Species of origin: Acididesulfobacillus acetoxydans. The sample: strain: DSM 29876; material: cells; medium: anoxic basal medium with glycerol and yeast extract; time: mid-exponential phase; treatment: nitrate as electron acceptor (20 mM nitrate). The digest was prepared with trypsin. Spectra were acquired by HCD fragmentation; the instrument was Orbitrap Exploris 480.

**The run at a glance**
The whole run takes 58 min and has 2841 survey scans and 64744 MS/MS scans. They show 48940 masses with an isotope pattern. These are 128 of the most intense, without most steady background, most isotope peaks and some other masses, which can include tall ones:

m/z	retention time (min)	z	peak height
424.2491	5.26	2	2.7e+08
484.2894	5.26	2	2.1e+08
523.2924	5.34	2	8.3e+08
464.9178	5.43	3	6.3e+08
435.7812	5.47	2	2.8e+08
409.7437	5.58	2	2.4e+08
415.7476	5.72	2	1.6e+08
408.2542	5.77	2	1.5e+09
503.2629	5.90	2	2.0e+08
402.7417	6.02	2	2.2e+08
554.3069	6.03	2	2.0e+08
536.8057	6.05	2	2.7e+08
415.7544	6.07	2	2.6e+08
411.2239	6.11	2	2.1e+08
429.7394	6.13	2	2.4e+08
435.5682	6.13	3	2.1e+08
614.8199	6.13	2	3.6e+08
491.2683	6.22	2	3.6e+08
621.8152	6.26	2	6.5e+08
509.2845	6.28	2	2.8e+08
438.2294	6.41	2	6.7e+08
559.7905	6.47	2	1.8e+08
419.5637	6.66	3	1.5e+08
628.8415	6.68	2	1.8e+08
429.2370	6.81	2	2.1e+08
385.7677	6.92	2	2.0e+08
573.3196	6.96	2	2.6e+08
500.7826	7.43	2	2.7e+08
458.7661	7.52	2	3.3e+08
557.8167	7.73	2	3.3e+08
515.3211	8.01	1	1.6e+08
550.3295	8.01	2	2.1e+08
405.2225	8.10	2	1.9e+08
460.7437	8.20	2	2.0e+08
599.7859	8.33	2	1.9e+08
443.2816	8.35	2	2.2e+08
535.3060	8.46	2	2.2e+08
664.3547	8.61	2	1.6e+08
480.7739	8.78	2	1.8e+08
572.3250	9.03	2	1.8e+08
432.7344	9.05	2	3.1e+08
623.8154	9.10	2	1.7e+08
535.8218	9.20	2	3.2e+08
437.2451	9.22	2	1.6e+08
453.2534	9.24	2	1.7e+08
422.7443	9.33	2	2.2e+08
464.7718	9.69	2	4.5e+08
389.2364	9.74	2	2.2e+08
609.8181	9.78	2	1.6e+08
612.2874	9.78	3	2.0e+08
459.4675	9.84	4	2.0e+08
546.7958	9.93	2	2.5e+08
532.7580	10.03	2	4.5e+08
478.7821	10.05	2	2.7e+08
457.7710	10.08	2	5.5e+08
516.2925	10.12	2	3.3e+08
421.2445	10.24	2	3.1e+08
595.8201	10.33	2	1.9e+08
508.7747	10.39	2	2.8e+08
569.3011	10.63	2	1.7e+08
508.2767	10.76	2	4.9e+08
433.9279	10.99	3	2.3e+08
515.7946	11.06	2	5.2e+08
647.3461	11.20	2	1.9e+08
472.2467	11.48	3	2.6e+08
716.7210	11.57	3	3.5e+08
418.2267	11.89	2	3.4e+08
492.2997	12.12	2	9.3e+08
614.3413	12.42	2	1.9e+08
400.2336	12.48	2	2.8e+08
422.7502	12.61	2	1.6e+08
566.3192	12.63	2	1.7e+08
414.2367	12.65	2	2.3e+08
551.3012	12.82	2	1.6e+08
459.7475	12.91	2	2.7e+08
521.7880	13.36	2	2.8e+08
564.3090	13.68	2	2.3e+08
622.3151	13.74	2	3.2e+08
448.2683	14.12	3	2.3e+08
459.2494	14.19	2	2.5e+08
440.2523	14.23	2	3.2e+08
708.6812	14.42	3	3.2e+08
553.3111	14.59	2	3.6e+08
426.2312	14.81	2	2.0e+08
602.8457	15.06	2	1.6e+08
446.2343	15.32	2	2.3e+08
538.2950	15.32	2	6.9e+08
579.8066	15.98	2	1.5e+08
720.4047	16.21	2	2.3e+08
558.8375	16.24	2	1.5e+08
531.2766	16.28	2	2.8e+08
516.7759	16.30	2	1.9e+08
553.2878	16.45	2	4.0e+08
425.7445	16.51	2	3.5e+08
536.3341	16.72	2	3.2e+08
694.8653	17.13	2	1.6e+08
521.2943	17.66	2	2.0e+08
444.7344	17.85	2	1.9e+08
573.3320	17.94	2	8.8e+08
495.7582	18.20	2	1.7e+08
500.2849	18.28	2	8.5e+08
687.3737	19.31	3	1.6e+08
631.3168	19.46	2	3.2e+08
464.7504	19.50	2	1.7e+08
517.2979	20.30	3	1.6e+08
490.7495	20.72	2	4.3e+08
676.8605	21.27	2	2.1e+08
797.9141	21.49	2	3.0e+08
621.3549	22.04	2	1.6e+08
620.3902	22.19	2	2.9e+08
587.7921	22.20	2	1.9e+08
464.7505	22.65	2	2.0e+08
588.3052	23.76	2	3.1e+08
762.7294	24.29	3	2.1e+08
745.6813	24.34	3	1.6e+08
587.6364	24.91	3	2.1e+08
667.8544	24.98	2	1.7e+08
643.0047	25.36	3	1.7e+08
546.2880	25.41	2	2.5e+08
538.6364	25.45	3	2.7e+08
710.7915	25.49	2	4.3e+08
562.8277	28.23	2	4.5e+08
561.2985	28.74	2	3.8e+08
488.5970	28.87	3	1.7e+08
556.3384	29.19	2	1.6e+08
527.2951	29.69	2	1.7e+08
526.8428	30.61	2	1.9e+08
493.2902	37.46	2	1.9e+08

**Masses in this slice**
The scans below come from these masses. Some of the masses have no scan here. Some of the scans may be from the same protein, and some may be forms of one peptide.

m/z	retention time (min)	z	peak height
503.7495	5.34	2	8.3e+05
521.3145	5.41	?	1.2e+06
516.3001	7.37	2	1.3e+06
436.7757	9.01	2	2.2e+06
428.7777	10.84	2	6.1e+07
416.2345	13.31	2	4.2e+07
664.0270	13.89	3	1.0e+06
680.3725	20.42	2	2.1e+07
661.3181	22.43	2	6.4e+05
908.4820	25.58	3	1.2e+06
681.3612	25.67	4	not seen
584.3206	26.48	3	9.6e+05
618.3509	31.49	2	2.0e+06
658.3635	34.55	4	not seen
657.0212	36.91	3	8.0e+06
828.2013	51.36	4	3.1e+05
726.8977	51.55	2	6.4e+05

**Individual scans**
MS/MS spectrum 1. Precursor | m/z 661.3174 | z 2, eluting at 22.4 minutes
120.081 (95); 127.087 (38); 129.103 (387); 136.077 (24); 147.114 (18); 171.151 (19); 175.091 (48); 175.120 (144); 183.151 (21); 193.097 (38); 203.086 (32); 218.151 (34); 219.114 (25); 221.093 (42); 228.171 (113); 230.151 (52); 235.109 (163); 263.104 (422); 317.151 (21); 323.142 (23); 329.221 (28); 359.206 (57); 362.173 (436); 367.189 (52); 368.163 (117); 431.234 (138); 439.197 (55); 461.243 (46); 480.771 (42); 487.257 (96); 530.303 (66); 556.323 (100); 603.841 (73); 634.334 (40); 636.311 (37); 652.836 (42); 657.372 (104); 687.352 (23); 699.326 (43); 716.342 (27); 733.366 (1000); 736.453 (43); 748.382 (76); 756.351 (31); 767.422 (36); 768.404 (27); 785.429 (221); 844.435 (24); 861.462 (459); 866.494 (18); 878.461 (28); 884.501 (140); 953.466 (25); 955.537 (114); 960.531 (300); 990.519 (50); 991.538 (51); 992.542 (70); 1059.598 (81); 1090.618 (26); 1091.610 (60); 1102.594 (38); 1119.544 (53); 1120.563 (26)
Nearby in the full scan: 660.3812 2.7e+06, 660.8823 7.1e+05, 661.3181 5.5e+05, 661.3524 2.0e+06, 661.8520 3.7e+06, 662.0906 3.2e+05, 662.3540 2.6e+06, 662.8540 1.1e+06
Explained peaks: 175.120 y_1 +R | 359.206 y_3 +PS | 634.334 y_5 +FQ | 748.382 y_6 +N | 861.462 y_7 +L | 431.234 y_7^2+ | 1119.544 y_9 +EE | 203.086 b_2 +AM | 844.435 y_7-17 | 175.091 a_2 | 120.081 Imm-F
Possible sequences:
* AMEELNFQPSR (confidence 99%)
Probably co-isolated: GYFAVQTPQGVR, 2+, precursor 661.85. Ions: 221.093 b_2 | 368.163 b_3 | 439.197 b_4 | 556.323 y_5 | 657.372 y_6 | 785.429 y_7 | 884.501 y_8 | 955.537 y_9

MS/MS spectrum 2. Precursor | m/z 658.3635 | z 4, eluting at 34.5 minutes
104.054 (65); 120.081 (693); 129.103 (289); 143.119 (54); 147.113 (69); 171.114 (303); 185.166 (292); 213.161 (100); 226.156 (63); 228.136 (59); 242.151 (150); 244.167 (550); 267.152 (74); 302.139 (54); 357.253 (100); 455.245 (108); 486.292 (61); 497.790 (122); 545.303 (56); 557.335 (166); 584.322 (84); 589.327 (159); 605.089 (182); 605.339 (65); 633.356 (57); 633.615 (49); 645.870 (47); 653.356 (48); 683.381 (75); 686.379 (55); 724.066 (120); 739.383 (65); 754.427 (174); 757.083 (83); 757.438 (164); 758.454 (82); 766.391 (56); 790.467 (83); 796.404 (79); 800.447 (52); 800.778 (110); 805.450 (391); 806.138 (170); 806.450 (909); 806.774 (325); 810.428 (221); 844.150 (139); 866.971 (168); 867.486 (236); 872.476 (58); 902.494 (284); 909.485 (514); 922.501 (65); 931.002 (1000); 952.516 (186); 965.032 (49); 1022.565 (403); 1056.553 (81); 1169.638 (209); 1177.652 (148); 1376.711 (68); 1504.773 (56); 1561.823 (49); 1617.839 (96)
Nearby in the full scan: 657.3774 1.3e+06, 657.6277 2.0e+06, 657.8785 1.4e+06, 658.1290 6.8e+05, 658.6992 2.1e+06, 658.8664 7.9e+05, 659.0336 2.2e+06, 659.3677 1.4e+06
Explained peaks: 147.113 y_1 +K | 1177.652 y_10 | 589.327 y_10^2+ | 645.870 y_11^2+ +I | 584.322 b_5 | 683.381 b_6 +V | 754.427 b_7 +A | 129.103 y_1-18 | 909.485 b_17-18^2+ | 104.054 Imm-M | 120.081 Imm-F
Possible sequences:
* IRGEQVALMNLDIPDGLMNKFKK (confidence 90%)
Probably co-isolated: IGALARPDDIFFTAELPK, 3+, precursor 658.70. Ions: 171.114 b_2 | 242.151 b_3 | 244.167 y_2 | 357.253 y_3 | 486.292 y_4 | 557.335 y_5 | 805.450 y_7 | 952.516 y_8 | 1022.565 b_10 | 1169.638 b_11 | 1617.839 b_15

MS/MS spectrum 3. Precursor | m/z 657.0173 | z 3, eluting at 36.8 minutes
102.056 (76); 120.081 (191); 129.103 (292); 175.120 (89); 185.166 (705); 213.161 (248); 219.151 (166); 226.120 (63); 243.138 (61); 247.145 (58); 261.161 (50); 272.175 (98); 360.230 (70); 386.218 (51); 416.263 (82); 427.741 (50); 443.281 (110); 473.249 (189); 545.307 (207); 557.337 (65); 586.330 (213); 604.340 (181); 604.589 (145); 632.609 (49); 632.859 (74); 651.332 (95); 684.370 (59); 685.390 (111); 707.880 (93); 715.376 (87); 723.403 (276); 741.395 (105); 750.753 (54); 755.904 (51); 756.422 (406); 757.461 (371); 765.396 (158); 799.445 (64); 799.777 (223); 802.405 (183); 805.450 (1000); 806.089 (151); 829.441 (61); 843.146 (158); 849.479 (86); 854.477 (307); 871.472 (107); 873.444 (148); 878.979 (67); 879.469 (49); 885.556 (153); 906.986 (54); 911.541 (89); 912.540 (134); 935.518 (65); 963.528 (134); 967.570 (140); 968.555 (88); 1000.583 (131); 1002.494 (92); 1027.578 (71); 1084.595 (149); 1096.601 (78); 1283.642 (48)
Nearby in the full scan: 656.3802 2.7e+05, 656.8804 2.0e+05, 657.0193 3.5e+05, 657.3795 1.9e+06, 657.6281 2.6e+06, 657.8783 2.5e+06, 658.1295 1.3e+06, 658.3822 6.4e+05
Explained peaks: 175.120 y_1 +R | 272.175 y_2 +P | 386.218 y_3 +N | 473.249 y_4 +S | 586.330 y_5 +L | 715.376 y_6 +E | 802.405 y_7 +S | 873.444 y_8 +A | 1002.494 y_9 +E | 756.422 y_14^2+ | 684.370 b_6 | 741.395 b_7 +G | 854.477 b_8 +L | 427.741 b_8^2+ | 967.570 b_9 +L | 1096.601 b_10 +E | 651.332 precursor-17^3+ | 102.056 Imm-E
Possible sequences:
* DADRIIGLLEASELSNPR (confidence 99%)
Probably co-isolated: VIFVNKLDRENANLDKVLEQLR, 4+, precursor 657.38. Ions: 213.161 b_2 | 360.230 b_3 | 416.263 y_3 | 545.307 y_4 | 757.461 y_6 | 885.556 y_7 | 1000.583 y_8

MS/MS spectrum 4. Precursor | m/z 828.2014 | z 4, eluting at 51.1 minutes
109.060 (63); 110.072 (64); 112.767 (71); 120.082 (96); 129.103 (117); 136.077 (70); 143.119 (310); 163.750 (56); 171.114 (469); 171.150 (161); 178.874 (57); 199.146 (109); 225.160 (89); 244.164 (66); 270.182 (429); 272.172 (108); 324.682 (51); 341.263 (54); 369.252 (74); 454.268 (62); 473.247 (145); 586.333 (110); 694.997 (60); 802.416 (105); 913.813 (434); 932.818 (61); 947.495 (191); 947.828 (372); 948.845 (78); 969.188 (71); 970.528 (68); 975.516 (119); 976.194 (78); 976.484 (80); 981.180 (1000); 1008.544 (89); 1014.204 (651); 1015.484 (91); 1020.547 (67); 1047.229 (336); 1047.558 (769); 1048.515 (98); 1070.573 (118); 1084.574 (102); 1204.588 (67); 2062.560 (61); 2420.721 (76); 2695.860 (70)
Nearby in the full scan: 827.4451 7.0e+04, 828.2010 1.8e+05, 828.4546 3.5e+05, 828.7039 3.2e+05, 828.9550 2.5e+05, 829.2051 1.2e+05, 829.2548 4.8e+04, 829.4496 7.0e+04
Compared with scan 3, this peptide measures about 1340.75 Da heavier. The peaks in common include scan 3's y_2, y_4, y_5 and y_7.
Explained peaks: 272.172 y_2 +PR | 473.247 y_4 +SN | 586.333 y_5 +L | 802.416 y_7 +SE | 913.813 y_25^3+ | 947.495 y_26^3+ +T | 981.180 y_27^3+ +T | 1014.204 y_28^3+ +V | 1047.229 y_29^3+ +V | 171.114 b_2 +AV | 270.182 b_3 +V | 369.252 b_4 +V | 975.516 b_28^3+ | 143.119 a_2 | 171.150 internal-VV-28 | 199.146 internal-VV | 947.828 y_26^3+ iso1 | 1047.558 y_29^3+ iso1
Possible sequences:
* AVVVTTPEMSAVRDADRIIGLLEASELSNPR (confidence 90%)

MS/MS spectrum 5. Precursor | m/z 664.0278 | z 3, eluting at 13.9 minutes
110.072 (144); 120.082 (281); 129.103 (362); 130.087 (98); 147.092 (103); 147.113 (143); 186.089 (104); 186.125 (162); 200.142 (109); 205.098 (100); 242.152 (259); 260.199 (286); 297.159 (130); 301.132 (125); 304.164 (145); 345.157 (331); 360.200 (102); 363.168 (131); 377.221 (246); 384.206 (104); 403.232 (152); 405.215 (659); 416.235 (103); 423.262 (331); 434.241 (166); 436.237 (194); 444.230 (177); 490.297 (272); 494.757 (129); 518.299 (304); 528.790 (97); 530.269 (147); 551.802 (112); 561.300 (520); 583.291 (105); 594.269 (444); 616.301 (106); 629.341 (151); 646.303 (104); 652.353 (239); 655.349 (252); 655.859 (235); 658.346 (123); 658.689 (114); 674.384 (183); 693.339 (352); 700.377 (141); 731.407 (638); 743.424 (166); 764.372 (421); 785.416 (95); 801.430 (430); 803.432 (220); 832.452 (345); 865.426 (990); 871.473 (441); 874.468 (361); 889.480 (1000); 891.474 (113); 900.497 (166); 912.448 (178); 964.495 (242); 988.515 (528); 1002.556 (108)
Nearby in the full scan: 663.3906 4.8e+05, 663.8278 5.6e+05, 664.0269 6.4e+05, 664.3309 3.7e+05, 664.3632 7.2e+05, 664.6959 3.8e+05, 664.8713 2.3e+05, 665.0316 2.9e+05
Explained peaks: 147.113 y_1 +K | 403.232 y_4 +AGQ | 561.300 y_6 +AS | 674.384 y_7 +L | 731.407 y_8 +G | 832.452 y_9 +T | 889.480 y_10 +G | 1002.556 y_11 +L | 803.432 b_9 | 874.468 b_10 +A | 988.515 b_11 +N | 494.757 b_11^2+ | 129.103 y_1-18 | 130.087 y_1-17 | 871.473 y_10-18 | 436.237 y_10-18^2+ | 785.416 b_9-18 | 186.125 a_3 | 658.346 precursor-17^3+ | 242.152 internal-GLA
Possible sequences:
* GGVGKTTTTANLGTGLASAGQK (confidence 90%)
Probably co-isolated: FGGTVTAVSM(ox)GGAR, 2+, precursor 663.83. Ions: 205.098 b_2 | 360.200 y_4 | 363.168 b_4 | 594.269 y_6 | 693.339 y_7 | 764.372 y_8 | 865.426 y_9 | 964.495 y_10

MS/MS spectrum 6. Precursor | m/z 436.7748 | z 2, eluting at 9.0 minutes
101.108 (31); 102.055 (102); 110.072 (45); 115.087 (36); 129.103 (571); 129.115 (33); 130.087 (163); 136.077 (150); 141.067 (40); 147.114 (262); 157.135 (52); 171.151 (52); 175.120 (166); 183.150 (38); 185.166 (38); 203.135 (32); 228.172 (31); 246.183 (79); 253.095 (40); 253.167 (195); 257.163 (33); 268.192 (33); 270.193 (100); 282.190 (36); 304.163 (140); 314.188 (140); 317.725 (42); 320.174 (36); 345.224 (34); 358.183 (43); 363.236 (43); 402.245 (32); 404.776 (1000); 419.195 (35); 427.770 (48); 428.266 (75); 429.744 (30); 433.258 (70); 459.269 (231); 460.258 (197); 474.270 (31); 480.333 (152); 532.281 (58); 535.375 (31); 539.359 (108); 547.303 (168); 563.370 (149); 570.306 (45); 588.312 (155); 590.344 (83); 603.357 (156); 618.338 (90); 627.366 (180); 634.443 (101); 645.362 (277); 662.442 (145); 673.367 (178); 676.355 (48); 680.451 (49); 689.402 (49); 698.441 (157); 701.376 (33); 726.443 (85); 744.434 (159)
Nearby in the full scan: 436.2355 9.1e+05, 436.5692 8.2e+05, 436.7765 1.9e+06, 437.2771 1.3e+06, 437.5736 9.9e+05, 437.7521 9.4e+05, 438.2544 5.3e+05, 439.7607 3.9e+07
Explained peaks: 147.114 y_1 +K | 246.183 y_2 +V | 603.357 y_5 +PLM(ox) | 270.193 b_2 +IR | 480.333 b_4 +PL | 627.366 b_5 +M(ox) | 314.188 b_5^2+ | 726.443 b_6 +V | 129.103 y_1-18 | 130.087 y_1-17 | 228.172 y_2-18 | 539.359 y_5-64 | 253.167 b_2-17 | 563.370 b_5-64 | 662.442 b_6-64 | 698.441 a_6 | 404.776 precursor-64^2+ | 427.770 precursor-18^2+ | 428.266 precursor-17^2+ | 358.183 internal-PLM(ox) | 101.108 Imm-K | 129.115 Imm-R
Possible sequences:
* IRPLM(ox)VK (confidence 95%)

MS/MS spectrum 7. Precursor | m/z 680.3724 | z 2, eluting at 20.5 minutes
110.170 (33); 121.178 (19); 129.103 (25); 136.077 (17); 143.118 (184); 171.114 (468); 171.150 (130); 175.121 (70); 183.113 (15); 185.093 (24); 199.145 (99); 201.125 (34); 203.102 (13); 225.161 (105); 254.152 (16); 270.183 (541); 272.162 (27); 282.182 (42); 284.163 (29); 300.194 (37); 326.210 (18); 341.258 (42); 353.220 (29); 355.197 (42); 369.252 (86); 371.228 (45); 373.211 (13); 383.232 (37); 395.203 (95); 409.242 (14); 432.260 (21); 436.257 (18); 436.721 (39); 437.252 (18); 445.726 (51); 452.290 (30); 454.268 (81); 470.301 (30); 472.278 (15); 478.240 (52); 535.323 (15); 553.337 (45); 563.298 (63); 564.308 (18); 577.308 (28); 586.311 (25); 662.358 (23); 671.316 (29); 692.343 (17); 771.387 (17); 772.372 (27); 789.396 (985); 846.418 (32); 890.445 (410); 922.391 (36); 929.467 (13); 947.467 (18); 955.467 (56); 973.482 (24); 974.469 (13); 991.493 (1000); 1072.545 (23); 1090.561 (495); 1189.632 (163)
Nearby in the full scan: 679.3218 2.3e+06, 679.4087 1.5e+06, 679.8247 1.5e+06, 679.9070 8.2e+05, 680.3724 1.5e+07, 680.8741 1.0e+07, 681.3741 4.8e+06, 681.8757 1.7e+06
Relative to scan 4, the neutral mass is about 1950.05 Da lighter. Recurring here: that scan's b_2, b_3 and b_4.
Explained peaks: 175.121 y_1 +R | 432.260 y_4 +SAV | 563.298 y_5 +M | 692.343 y_6 +E | 789.396 y_7 +P | 395.203 y_7^2+ | 890.445 y_8 +T | 445.726 y_8^2+ | 991.493 y_9 +T | 1090.561 y_10 +V | 1189.632 y_11 +V | 171.114 b_2 +AV | 270.183 b_3 +V | 369.252 b_4 +V | 470.301 b_5 +T | 771.387 y_7-18 | 772.372 y_7-17 | 436.721 y_8-18^2+ | 973.482 y_9-18 | 974.469 y_9-17 | 1072.545 y_10-18 | 586.311 y_11-18^2+ | 452.290 b_5-18 | 553.337 b_6-18 | 143.118 a_2 | 341.258 a_4 | 171.150 internal-VV-28 | 183.113 internal-VT-18 | 185.093 internal-TT-18 | 199.145 internal-VV | 201.125 internal-VT | 203.102 internal-TT | 282.182 internal-VVT-18 | 300.194 internal-VVT
Possible sequences:
* AVVVTTPEMSAVR (confidence 99%)

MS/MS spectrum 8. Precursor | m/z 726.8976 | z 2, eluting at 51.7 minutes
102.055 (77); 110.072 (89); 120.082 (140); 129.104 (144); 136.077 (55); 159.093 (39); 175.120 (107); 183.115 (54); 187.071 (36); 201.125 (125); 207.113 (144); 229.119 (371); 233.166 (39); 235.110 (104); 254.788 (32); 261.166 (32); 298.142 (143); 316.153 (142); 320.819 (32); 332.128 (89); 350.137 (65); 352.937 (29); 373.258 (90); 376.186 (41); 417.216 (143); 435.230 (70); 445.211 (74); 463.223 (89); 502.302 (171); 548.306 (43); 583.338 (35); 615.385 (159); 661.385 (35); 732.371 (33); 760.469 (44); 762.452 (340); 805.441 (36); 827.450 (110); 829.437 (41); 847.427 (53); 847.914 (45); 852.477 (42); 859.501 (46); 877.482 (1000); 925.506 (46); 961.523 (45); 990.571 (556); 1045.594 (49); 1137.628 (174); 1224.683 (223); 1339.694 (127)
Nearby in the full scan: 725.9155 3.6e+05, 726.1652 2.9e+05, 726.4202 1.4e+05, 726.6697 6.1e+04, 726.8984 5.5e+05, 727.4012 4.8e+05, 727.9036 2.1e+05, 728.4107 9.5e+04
Explained peaks: 175.120 y_1 +R | 373.258 y_3 +VV | 502.302 y_4 +E | 615.385 y_5 +L | 762.452 y_6 +F | 877.482 y_7 +D | 990.571 y_8 +L | 1137.628 y_9 +F | 1224.683 y_10 +S | 1339.694 y_11 +D | 229.119 b_2 +LD | 316.153 b_3 +S | 463.223 b_4 +F | 298.142 b_3-18 | 445.211 b_4-18 | 201.125 a_2 | 207.113 internal-SF-28 | 235.110 internal-SF | 332.128 internal-DSF-18 | 350.137 internal-DSF | 102.055 Imm-E | 120.082 Imm-F
Possible sequences:
* LDSFLDFLEVVR (confidence 99%)

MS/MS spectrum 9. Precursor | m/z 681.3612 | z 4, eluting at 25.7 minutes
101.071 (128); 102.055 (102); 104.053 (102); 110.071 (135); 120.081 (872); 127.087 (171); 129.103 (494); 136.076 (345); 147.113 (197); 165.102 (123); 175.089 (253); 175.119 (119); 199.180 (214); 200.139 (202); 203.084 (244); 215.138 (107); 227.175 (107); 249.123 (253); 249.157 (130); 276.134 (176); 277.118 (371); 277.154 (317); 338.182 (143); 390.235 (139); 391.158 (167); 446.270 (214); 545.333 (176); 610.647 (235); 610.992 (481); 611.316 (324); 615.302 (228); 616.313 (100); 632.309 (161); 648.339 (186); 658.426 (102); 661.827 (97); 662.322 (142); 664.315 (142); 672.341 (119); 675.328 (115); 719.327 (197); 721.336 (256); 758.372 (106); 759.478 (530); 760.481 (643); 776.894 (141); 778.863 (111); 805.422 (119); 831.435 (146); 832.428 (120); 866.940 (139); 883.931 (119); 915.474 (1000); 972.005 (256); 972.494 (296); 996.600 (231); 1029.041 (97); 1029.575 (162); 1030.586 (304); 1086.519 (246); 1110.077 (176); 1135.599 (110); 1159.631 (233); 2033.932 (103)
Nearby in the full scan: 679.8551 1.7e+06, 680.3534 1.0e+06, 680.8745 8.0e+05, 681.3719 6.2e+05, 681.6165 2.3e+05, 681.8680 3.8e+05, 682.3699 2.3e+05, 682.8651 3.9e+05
Explained peaks: 147.113 y_1 +K | 632.309 y_5 | 719.327 y_6 +S | 831.435 y_15^2+ | 866.940 y_16^2+ +A | 915.474 y_17^2+ +P | 610.647 y_17^3+ | 972.005 y_18^2+ +L | 648.339 y_18^3+ | 1110.077 y_20^2+ +YL | 277.118 b_2 +FE | 391.158 b_3 +N | 972.494 y_9-18 | 672.341 y_12-18^2+ | 249.123 a_2 | 390.235 internal-LYL | 101.071 Imm-Q | 102.055 Imm-E | 104.053 Imm-M | 120.081 Imm-F | 136.076 Imm-Y
Possible sequences:
* FENLYLLPAAQTKDKTAVSPEQMK (confidence 90%)

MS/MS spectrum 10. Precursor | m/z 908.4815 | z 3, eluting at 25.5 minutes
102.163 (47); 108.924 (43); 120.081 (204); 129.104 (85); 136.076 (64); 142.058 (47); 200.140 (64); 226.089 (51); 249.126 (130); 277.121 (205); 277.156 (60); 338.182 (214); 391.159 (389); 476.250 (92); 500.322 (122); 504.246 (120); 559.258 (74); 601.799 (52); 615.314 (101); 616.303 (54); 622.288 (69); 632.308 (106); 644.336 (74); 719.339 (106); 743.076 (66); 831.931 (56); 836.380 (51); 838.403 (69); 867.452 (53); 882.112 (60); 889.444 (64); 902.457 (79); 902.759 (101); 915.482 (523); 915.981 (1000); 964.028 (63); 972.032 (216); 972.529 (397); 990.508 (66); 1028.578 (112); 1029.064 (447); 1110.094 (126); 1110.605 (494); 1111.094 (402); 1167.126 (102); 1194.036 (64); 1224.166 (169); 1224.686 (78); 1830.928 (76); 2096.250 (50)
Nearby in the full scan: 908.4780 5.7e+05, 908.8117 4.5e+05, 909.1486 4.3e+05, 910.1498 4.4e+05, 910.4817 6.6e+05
Explained peaks: 632.308 y_5 | 719.339 y_6 +S | 889.444 y_8 +AV | 990.508 y_9 +T | 915.482 y_17^2+ | 972.032 y_18^2+ +L | 1028.578 y_19^2+ +L | 1110.094 y_20^2+ +Y | 277.121 b_2 +FE | 391.159 b_3 +N | 504.246 b_4 +L | 129.104 y_1-18 | 972.529 b_8-18 | 249.126 a_2 | 476.250 a_4 | 902.457 precursor-17^3+ | 120.081 Imm-F | 136.076 Imm-Y | 915.981 y_17^2+ iso1 | 1110.605 y_20^2+ iso1
Possible sequences:
* FENLYLLPAAQTKDKTAVSPEQMK as its M+1 isotope (confidence 85%)

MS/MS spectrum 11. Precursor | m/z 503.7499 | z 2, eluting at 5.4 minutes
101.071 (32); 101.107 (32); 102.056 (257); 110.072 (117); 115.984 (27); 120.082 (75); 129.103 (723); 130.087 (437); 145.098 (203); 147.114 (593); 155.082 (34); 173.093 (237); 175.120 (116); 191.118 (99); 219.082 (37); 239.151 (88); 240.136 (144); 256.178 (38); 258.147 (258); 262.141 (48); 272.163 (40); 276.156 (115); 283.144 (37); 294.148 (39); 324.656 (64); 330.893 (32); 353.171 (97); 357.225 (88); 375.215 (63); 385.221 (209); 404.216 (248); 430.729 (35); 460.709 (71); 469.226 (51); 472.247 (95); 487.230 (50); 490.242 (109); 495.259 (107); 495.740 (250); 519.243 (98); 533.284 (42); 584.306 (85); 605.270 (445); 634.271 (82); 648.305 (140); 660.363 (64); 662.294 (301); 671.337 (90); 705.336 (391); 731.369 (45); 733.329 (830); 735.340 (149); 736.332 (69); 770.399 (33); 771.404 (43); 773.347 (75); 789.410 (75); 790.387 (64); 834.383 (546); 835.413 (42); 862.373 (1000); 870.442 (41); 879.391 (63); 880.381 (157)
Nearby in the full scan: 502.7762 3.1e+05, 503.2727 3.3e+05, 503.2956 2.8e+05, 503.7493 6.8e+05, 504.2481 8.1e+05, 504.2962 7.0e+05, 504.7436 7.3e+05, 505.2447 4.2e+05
Explained peaks: 147.114 y_1 +K | 294.148 y_2 +M(ox) | 648.305 y_5 +PEQ | 324.656 y_5^2+ | 735.340 y_6 +S | 173.093 b_2 +TA | 272.163 b_3 +V | 129.103 y_1-18 | 130.087 y_1-17 | 584.306 y_5-64 | 671.337 y_6-64 | 155.082 b_2-18 | 145.098 a_2 | 101.071 Imm-Q | 101.107 Imm-K | 102.056 Imm-E
Possible sequences:
* TAVSPEQM(ox)K (confidence 99%)
Probably co-isolated: AFRDDGAEK, 2+, precursor 504.74. Ions: 276.156 y_2 | 375.215 b_3 | 404.216 y_4 | 490.242 b_4 | 519.243 y_5 | 605.270 b_5 | 634.271 y_6 | 662.294 b_6 | 733.329 b_7 | 862.373 b_8

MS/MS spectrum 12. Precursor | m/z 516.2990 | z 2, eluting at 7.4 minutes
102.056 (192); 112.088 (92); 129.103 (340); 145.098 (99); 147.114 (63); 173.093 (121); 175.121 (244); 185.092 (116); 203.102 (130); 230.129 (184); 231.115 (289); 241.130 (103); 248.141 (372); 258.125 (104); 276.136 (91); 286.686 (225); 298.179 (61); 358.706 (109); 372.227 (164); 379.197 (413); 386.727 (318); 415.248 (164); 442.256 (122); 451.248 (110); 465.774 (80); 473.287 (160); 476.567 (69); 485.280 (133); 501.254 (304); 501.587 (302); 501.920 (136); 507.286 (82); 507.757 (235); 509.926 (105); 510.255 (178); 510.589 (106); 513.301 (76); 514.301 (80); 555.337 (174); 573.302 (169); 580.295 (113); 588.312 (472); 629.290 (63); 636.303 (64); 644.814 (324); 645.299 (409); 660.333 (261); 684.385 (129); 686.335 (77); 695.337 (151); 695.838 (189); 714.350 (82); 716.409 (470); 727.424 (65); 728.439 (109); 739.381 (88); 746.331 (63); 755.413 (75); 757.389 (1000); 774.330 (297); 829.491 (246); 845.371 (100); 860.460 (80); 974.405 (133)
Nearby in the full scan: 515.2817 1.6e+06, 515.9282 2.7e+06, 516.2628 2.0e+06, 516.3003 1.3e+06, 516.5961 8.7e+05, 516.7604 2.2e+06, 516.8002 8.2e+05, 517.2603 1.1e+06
Explained peaks: 175.121 y_1 +R | 473.287 y_4 +VAQ | 588.312 y_5 +D | 716.409 y_6 +K | 358.706 y_6^2+ | 829.491 y_7 +I | 415.248 y_7^2+ | 465.774 y_8^2+ +T | 203.102 b_2 +TT | 185.092 b_2-18 | 298.179 b_3-18 | 507.286 precursor-18^2+ | 112.088 Imm-R-17
Possible sequences:
* TTIKDVAQR (confidence 99%)
Probably co-isolated: QFPSGGSPQK, 2+, precursor 516.76. Ions: 147.114 y_1 | 276.136 b_2 | 372.227 y_3 | 573.302 y_6 | 660.333 y_7 | 757.389 y_8

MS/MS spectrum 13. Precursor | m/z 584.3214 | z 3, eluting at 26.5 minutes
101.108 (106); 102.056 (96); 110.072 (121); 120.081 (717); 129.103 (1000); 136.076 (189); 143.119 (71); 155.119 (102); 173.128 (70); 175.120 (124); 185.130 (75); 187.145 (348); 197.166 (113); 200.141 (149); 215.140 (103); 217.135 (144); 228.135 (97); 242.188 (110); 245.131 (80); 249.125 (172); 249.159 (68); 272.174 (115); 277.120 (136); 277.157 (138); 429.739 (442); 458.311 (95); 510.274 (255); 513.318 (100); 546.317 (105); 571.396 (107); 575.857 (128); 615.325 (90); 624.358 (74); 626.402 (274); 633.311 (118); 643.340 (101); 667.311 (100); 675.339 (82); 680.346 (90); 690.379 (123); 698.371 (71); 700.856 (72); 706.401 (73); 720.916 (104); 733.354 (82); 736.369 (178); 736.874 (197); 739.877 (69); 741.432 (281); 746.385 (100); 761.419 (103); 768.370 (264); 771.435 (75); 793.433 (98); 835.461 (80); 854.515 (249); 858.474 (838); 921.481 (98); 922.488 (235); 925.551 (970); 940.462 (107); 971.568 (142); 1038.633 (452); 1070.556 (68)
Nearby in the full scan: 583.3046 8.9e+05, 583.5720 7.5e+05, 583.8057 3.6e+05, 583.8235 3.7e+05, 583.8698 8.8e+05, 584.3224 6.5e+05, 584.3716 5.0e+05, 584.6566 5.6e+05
Explained peaks: 690.379 y_6 | 761.419 y_7 +A | 858.474 y_8 +P | 429.739 y_8^2+ | 971.568 y_9 +L | 624.358 y_11^2+ +YL | 277.120 b_2 +FE | 667.311 b_5 +NLY | 129.103 y_1-18 | 793.433 y_14-18^2+ | 249.125 a_2 | 101.108 Imm-K | 102.056 Imm-E | 120.081 Imm-F | 136.076 Imm-Y
Possible sequences:
* FENLYLLPAAQTKDK (confidence 99%)
Probably co-isolated: KLALDLQIPR, 2+, precursor 583.87. Ions: 175.120 y_1 | 242.188 b_2 | 272.174 y_2 | 513.318 y_4 | 626.402 y_5 | 741.432 y_6 | 854.515 y_7 | 925.551 y_8 | 1038.633 y_9

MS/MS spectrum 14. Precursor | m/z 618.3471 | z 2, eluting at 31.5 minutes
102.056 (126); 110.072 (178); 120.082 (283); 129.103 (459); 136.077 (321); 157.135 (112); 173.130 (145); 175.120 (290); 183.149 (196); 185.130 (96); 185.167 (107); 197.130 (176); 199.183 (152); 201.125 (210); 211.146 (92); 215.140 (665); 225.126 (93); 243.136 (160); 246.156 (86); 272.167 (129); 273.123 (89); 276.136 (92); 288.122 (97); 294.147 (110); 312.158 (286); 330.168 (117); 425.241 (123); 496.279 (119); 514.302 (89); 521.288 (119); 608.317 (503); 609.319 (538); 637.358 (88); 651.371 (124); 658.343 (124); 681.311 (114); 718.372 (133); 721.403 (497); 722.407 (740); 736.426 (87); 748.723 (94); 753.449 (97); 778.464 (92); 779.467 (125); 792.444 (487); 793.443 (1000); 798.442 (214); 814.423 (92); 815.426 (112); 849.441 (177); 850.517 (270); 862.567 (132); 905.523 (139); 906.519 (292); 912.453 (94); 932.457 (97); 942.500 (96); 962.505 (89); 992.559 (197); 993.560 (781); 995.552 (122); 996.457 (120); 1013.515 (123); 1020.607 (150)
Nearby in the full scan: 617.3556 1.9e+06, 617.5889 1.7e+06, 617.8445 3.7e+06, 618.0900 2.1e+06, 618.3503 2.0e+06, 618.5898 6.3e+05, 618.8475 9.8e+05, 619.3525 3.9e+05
Explained peaks: 175.120 y_1 +R | 246.156 y_2 +A | 521.288 y_4 +QF | 608.317 y_5 +S | 721.403 y_6 +L | 792.444 y_7 +A | 905.523 y_8 +L | 992.559 y_9 +S | 243.136 b_2 +EL | 330.168 b_3 +S | 225.126 b_2-18 | 312.158 b_3-18 | 425.241 b_4-18 | 496.279 b_5-18 | 102.056 a_1 | 215.140 a_2 | 120.082 Imm-F | 609.319 y_5 iso1 | 722.407 y_6 iso1 | 793.443 y_7 iso1 | 906.519 y_8 iso1 | 993.560 y_9 iso1
Possible sequences:
* ELSLALSQFAR as its M+1 isotope (confidence 99%)

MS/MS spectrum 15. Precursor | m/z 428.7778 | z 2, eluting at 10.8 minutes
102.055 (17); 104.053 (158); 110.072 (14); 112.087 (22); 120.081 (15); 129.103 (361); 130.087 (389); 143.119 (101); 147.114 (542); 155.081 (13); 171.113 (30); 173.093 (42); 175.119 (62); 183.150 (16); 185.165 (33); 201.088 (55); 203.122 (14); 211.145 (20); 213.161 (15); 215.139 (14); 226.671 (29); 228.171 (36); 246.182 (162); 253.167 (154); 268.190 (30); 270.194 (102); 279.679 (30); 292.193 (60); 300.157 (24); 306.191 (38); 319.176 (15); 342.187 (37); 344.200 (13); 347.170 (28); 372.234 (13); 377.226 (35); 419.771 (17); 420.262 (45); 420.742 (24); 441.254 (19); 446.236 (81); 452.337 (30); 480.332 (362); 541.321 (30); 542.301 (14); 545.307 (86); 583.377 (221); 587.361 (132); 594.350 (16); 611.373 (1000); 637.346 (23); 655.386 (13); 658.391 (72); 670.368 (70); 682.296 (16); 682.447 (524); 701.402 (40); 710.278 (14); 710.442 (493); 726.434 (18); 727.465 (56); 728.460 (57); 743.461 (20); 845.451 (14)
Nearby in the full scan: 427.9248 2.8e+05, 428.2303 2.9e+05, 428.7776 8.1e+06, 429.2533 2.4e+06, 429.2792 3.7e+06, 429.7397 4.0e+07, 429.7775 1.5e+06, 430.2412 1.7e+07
Compared with scan 6, the neutral mass is about 15.99 Da lighter. The peaks in common include scan 6's b_2, b_4, y_1 and y_2. Moved by the same mass, divided by the ion's charge: scan 6's b_5 to 611.373, b_5^2+ to 306.191, b_6 to 710.442, y_5 to 587.361.
Explained peaks: 147.114 y_1 +K | 246.182 y_2 +V | 377.226 y_3 +M | 587.361 y_5 +PL | 743.461 y_6 +R | 372.234 y_6^2+ | 270.194 b_2 +IR | 480.332 b_4 +PL | 611.373 b_5 +M | 306.191 b_5^2+ | 710.442 b_6 +V | 129.103 y_1-18 | 130.087 y_1-17 | 228.171 y_2-18 | 726.434 y_6-17 | 253.167 b_2-17 | 594.350 b_5-17 | 452.337 a_4 | 583.377 a_5 | 682.447 a_6 | 419.771 precursor-18^2+ | 420.262 precursor-17^2+ | 183.150 internal-PL-28 | 211.145 internal-PL | 342.187 internal-PLM | 344.200 internal-LMV | 441.254 internal-PLMV | 104.053 Imm-M | 112.087 Imm-R-17
Possible sequences:
* IRPLMVK (confidence 98%)
Probably co-isolated: AEIVVGDR, 2+, precursor 429.74. Ions: 175.119 y_1 | 201.088 b_2 | 347.170 y_3 | 446.236 y_4 | 545.307 y_5 | 658.391 y_6

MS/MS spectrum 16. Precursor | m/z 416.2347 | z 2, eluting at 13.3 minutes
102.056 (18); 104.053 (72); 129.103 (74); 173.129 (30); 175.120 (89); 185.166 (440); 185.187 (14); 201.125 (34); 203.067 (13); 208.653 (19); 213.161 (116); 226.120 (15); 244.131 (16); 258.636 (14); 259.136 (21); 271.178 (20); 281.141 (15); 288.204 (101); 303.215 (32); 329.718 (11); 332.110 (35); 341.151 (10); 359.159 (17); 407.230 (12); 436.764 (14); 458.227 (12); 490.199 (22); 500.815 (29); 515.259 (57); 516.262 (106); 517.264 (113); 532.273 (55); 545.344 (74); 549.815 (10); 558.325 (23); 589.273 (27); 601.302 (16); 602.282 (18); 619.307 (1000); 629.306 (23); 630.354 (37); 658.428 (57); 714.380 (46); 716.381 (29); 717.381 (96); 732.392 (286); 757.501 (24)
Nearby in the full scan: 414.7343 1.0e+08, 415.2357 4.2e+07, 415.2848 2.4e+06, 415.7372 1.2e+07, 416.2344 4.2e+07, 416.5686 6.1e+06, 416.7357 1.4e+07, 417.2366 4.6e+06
Explained peaks: 175.120 y_1 +R | 288.204 y_2 +L | 532.273 y_4 +DE | 619.307 y_5 +S | 732.392 y_6 +L | 213.161 b_2 +VL | 271.178 y_2-17 | 601.302 y_5-18 | 602.282 y_5-17 | 714.380 y_6-18 | 185.166 a_2 | 407.230 precursor-18^2+ | 173.129 internal-LS-28 | 201.125 internal-LS | 203.067 internal-SD | 332.110 internal-SDE | 102.056 Imm-E
Possible sequences:
* VLSDELR (confidence 99%)

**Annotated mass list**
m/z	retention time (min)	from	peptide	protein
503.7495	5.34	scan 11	TAVSPEQM(ox)K	Septum site-determining protein MinD (A0A8S0VVG4)
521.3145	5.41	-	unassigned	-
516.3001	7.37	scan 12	TTIKDVAQR	LacI-type HTH domain protein (A0A8S0WQW6)
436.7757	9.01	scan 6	IRPLM(ox)VK	Septum site-determining protein MinD (A0A8S0VVG4)
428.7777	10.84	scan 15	IRPLMVK	Septum site-determining protein MinD (A0A8S0VVG4)
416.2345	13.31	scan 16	VLSDELR	Septum site-determining protein MinD (A0A8S0VVG4)
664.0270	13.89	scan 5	GGVGKTTTTANLGTGLASAGQK	Septum site-determining protein MinD (A0A8S0VVG4)
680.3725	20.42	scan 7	AVVVTTPEMSAVR	Septum site-determining protein MinD (A0A8S0VVG4)
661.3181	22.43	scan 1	AMEELNFQPSR	LacI-type HTH domain protein (A0A8S0WQW6)
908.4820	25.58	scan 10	FENLYLLPAAQTKDKTAVSPEQMK as its M+1 isotope	Septum site-determining protein MinD (A0A8S0VVG4)
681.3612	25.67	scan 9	FENLYLLPAAQTKDKTAVSPEQMK	Septum site-determining protein MinD (A0A8S0VVG4)
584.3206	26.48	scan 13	FENLYLLPAAQTKDK	Septum site-determining protein MinD (A0A8S0VVG4)
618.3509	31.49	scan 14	ELSLALSQFAR as its M+1 isotope	CRISPR-associated protein Cas10/Cmr2, subtype III-B (A0A8S0XCT3)
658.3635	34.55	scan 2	IRGEQVALMNLDIPDGLMNKFKK	Septum site-determining protein MinD (A0A8S0VVG4)
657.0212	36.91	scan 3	DADRIIGLLEASELSNPR	Septum site-determining protein MinD (A0A8S0VVG4)
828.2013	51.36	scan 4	AVVVTTPEMSAVRDADRIIGLLEASELSNPR	Septum site-determining protein MinD (A0A8S0VVG4)
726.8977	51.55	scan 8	LDSFLDFLEVVR	CRISPR-associated protein Cas10/Cmr2, subtype III-B (A0A8S0XCT3)

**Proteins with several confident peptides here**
- Scans 1 and 12: 2 peptides of LacI-type HTH domain protein (DEACI_0205, A0A8S0WQW6). These scans cover residues 2-10 and 39-49 of its 338 residues.
- Scans 2, 3, 4, 5, 6, 7, 9, 10, 11, 13, 15 and 16: 10 peptides of Septum site-determining protein MinD (DEACI_0055, A0A8S0VVG4). These scans cover residues 12-33, 80-110, 138-168, 174-180 and 237-259 of its 264 residues.
- Scans 8 and 14: 2 peptides of CRISPR-associated protein Cas10/Cmr2, subtype III-B (DEACI_0433, A0A8S0XCT3). These scans cover residues 347-357 and 565-576 of its 592 residues.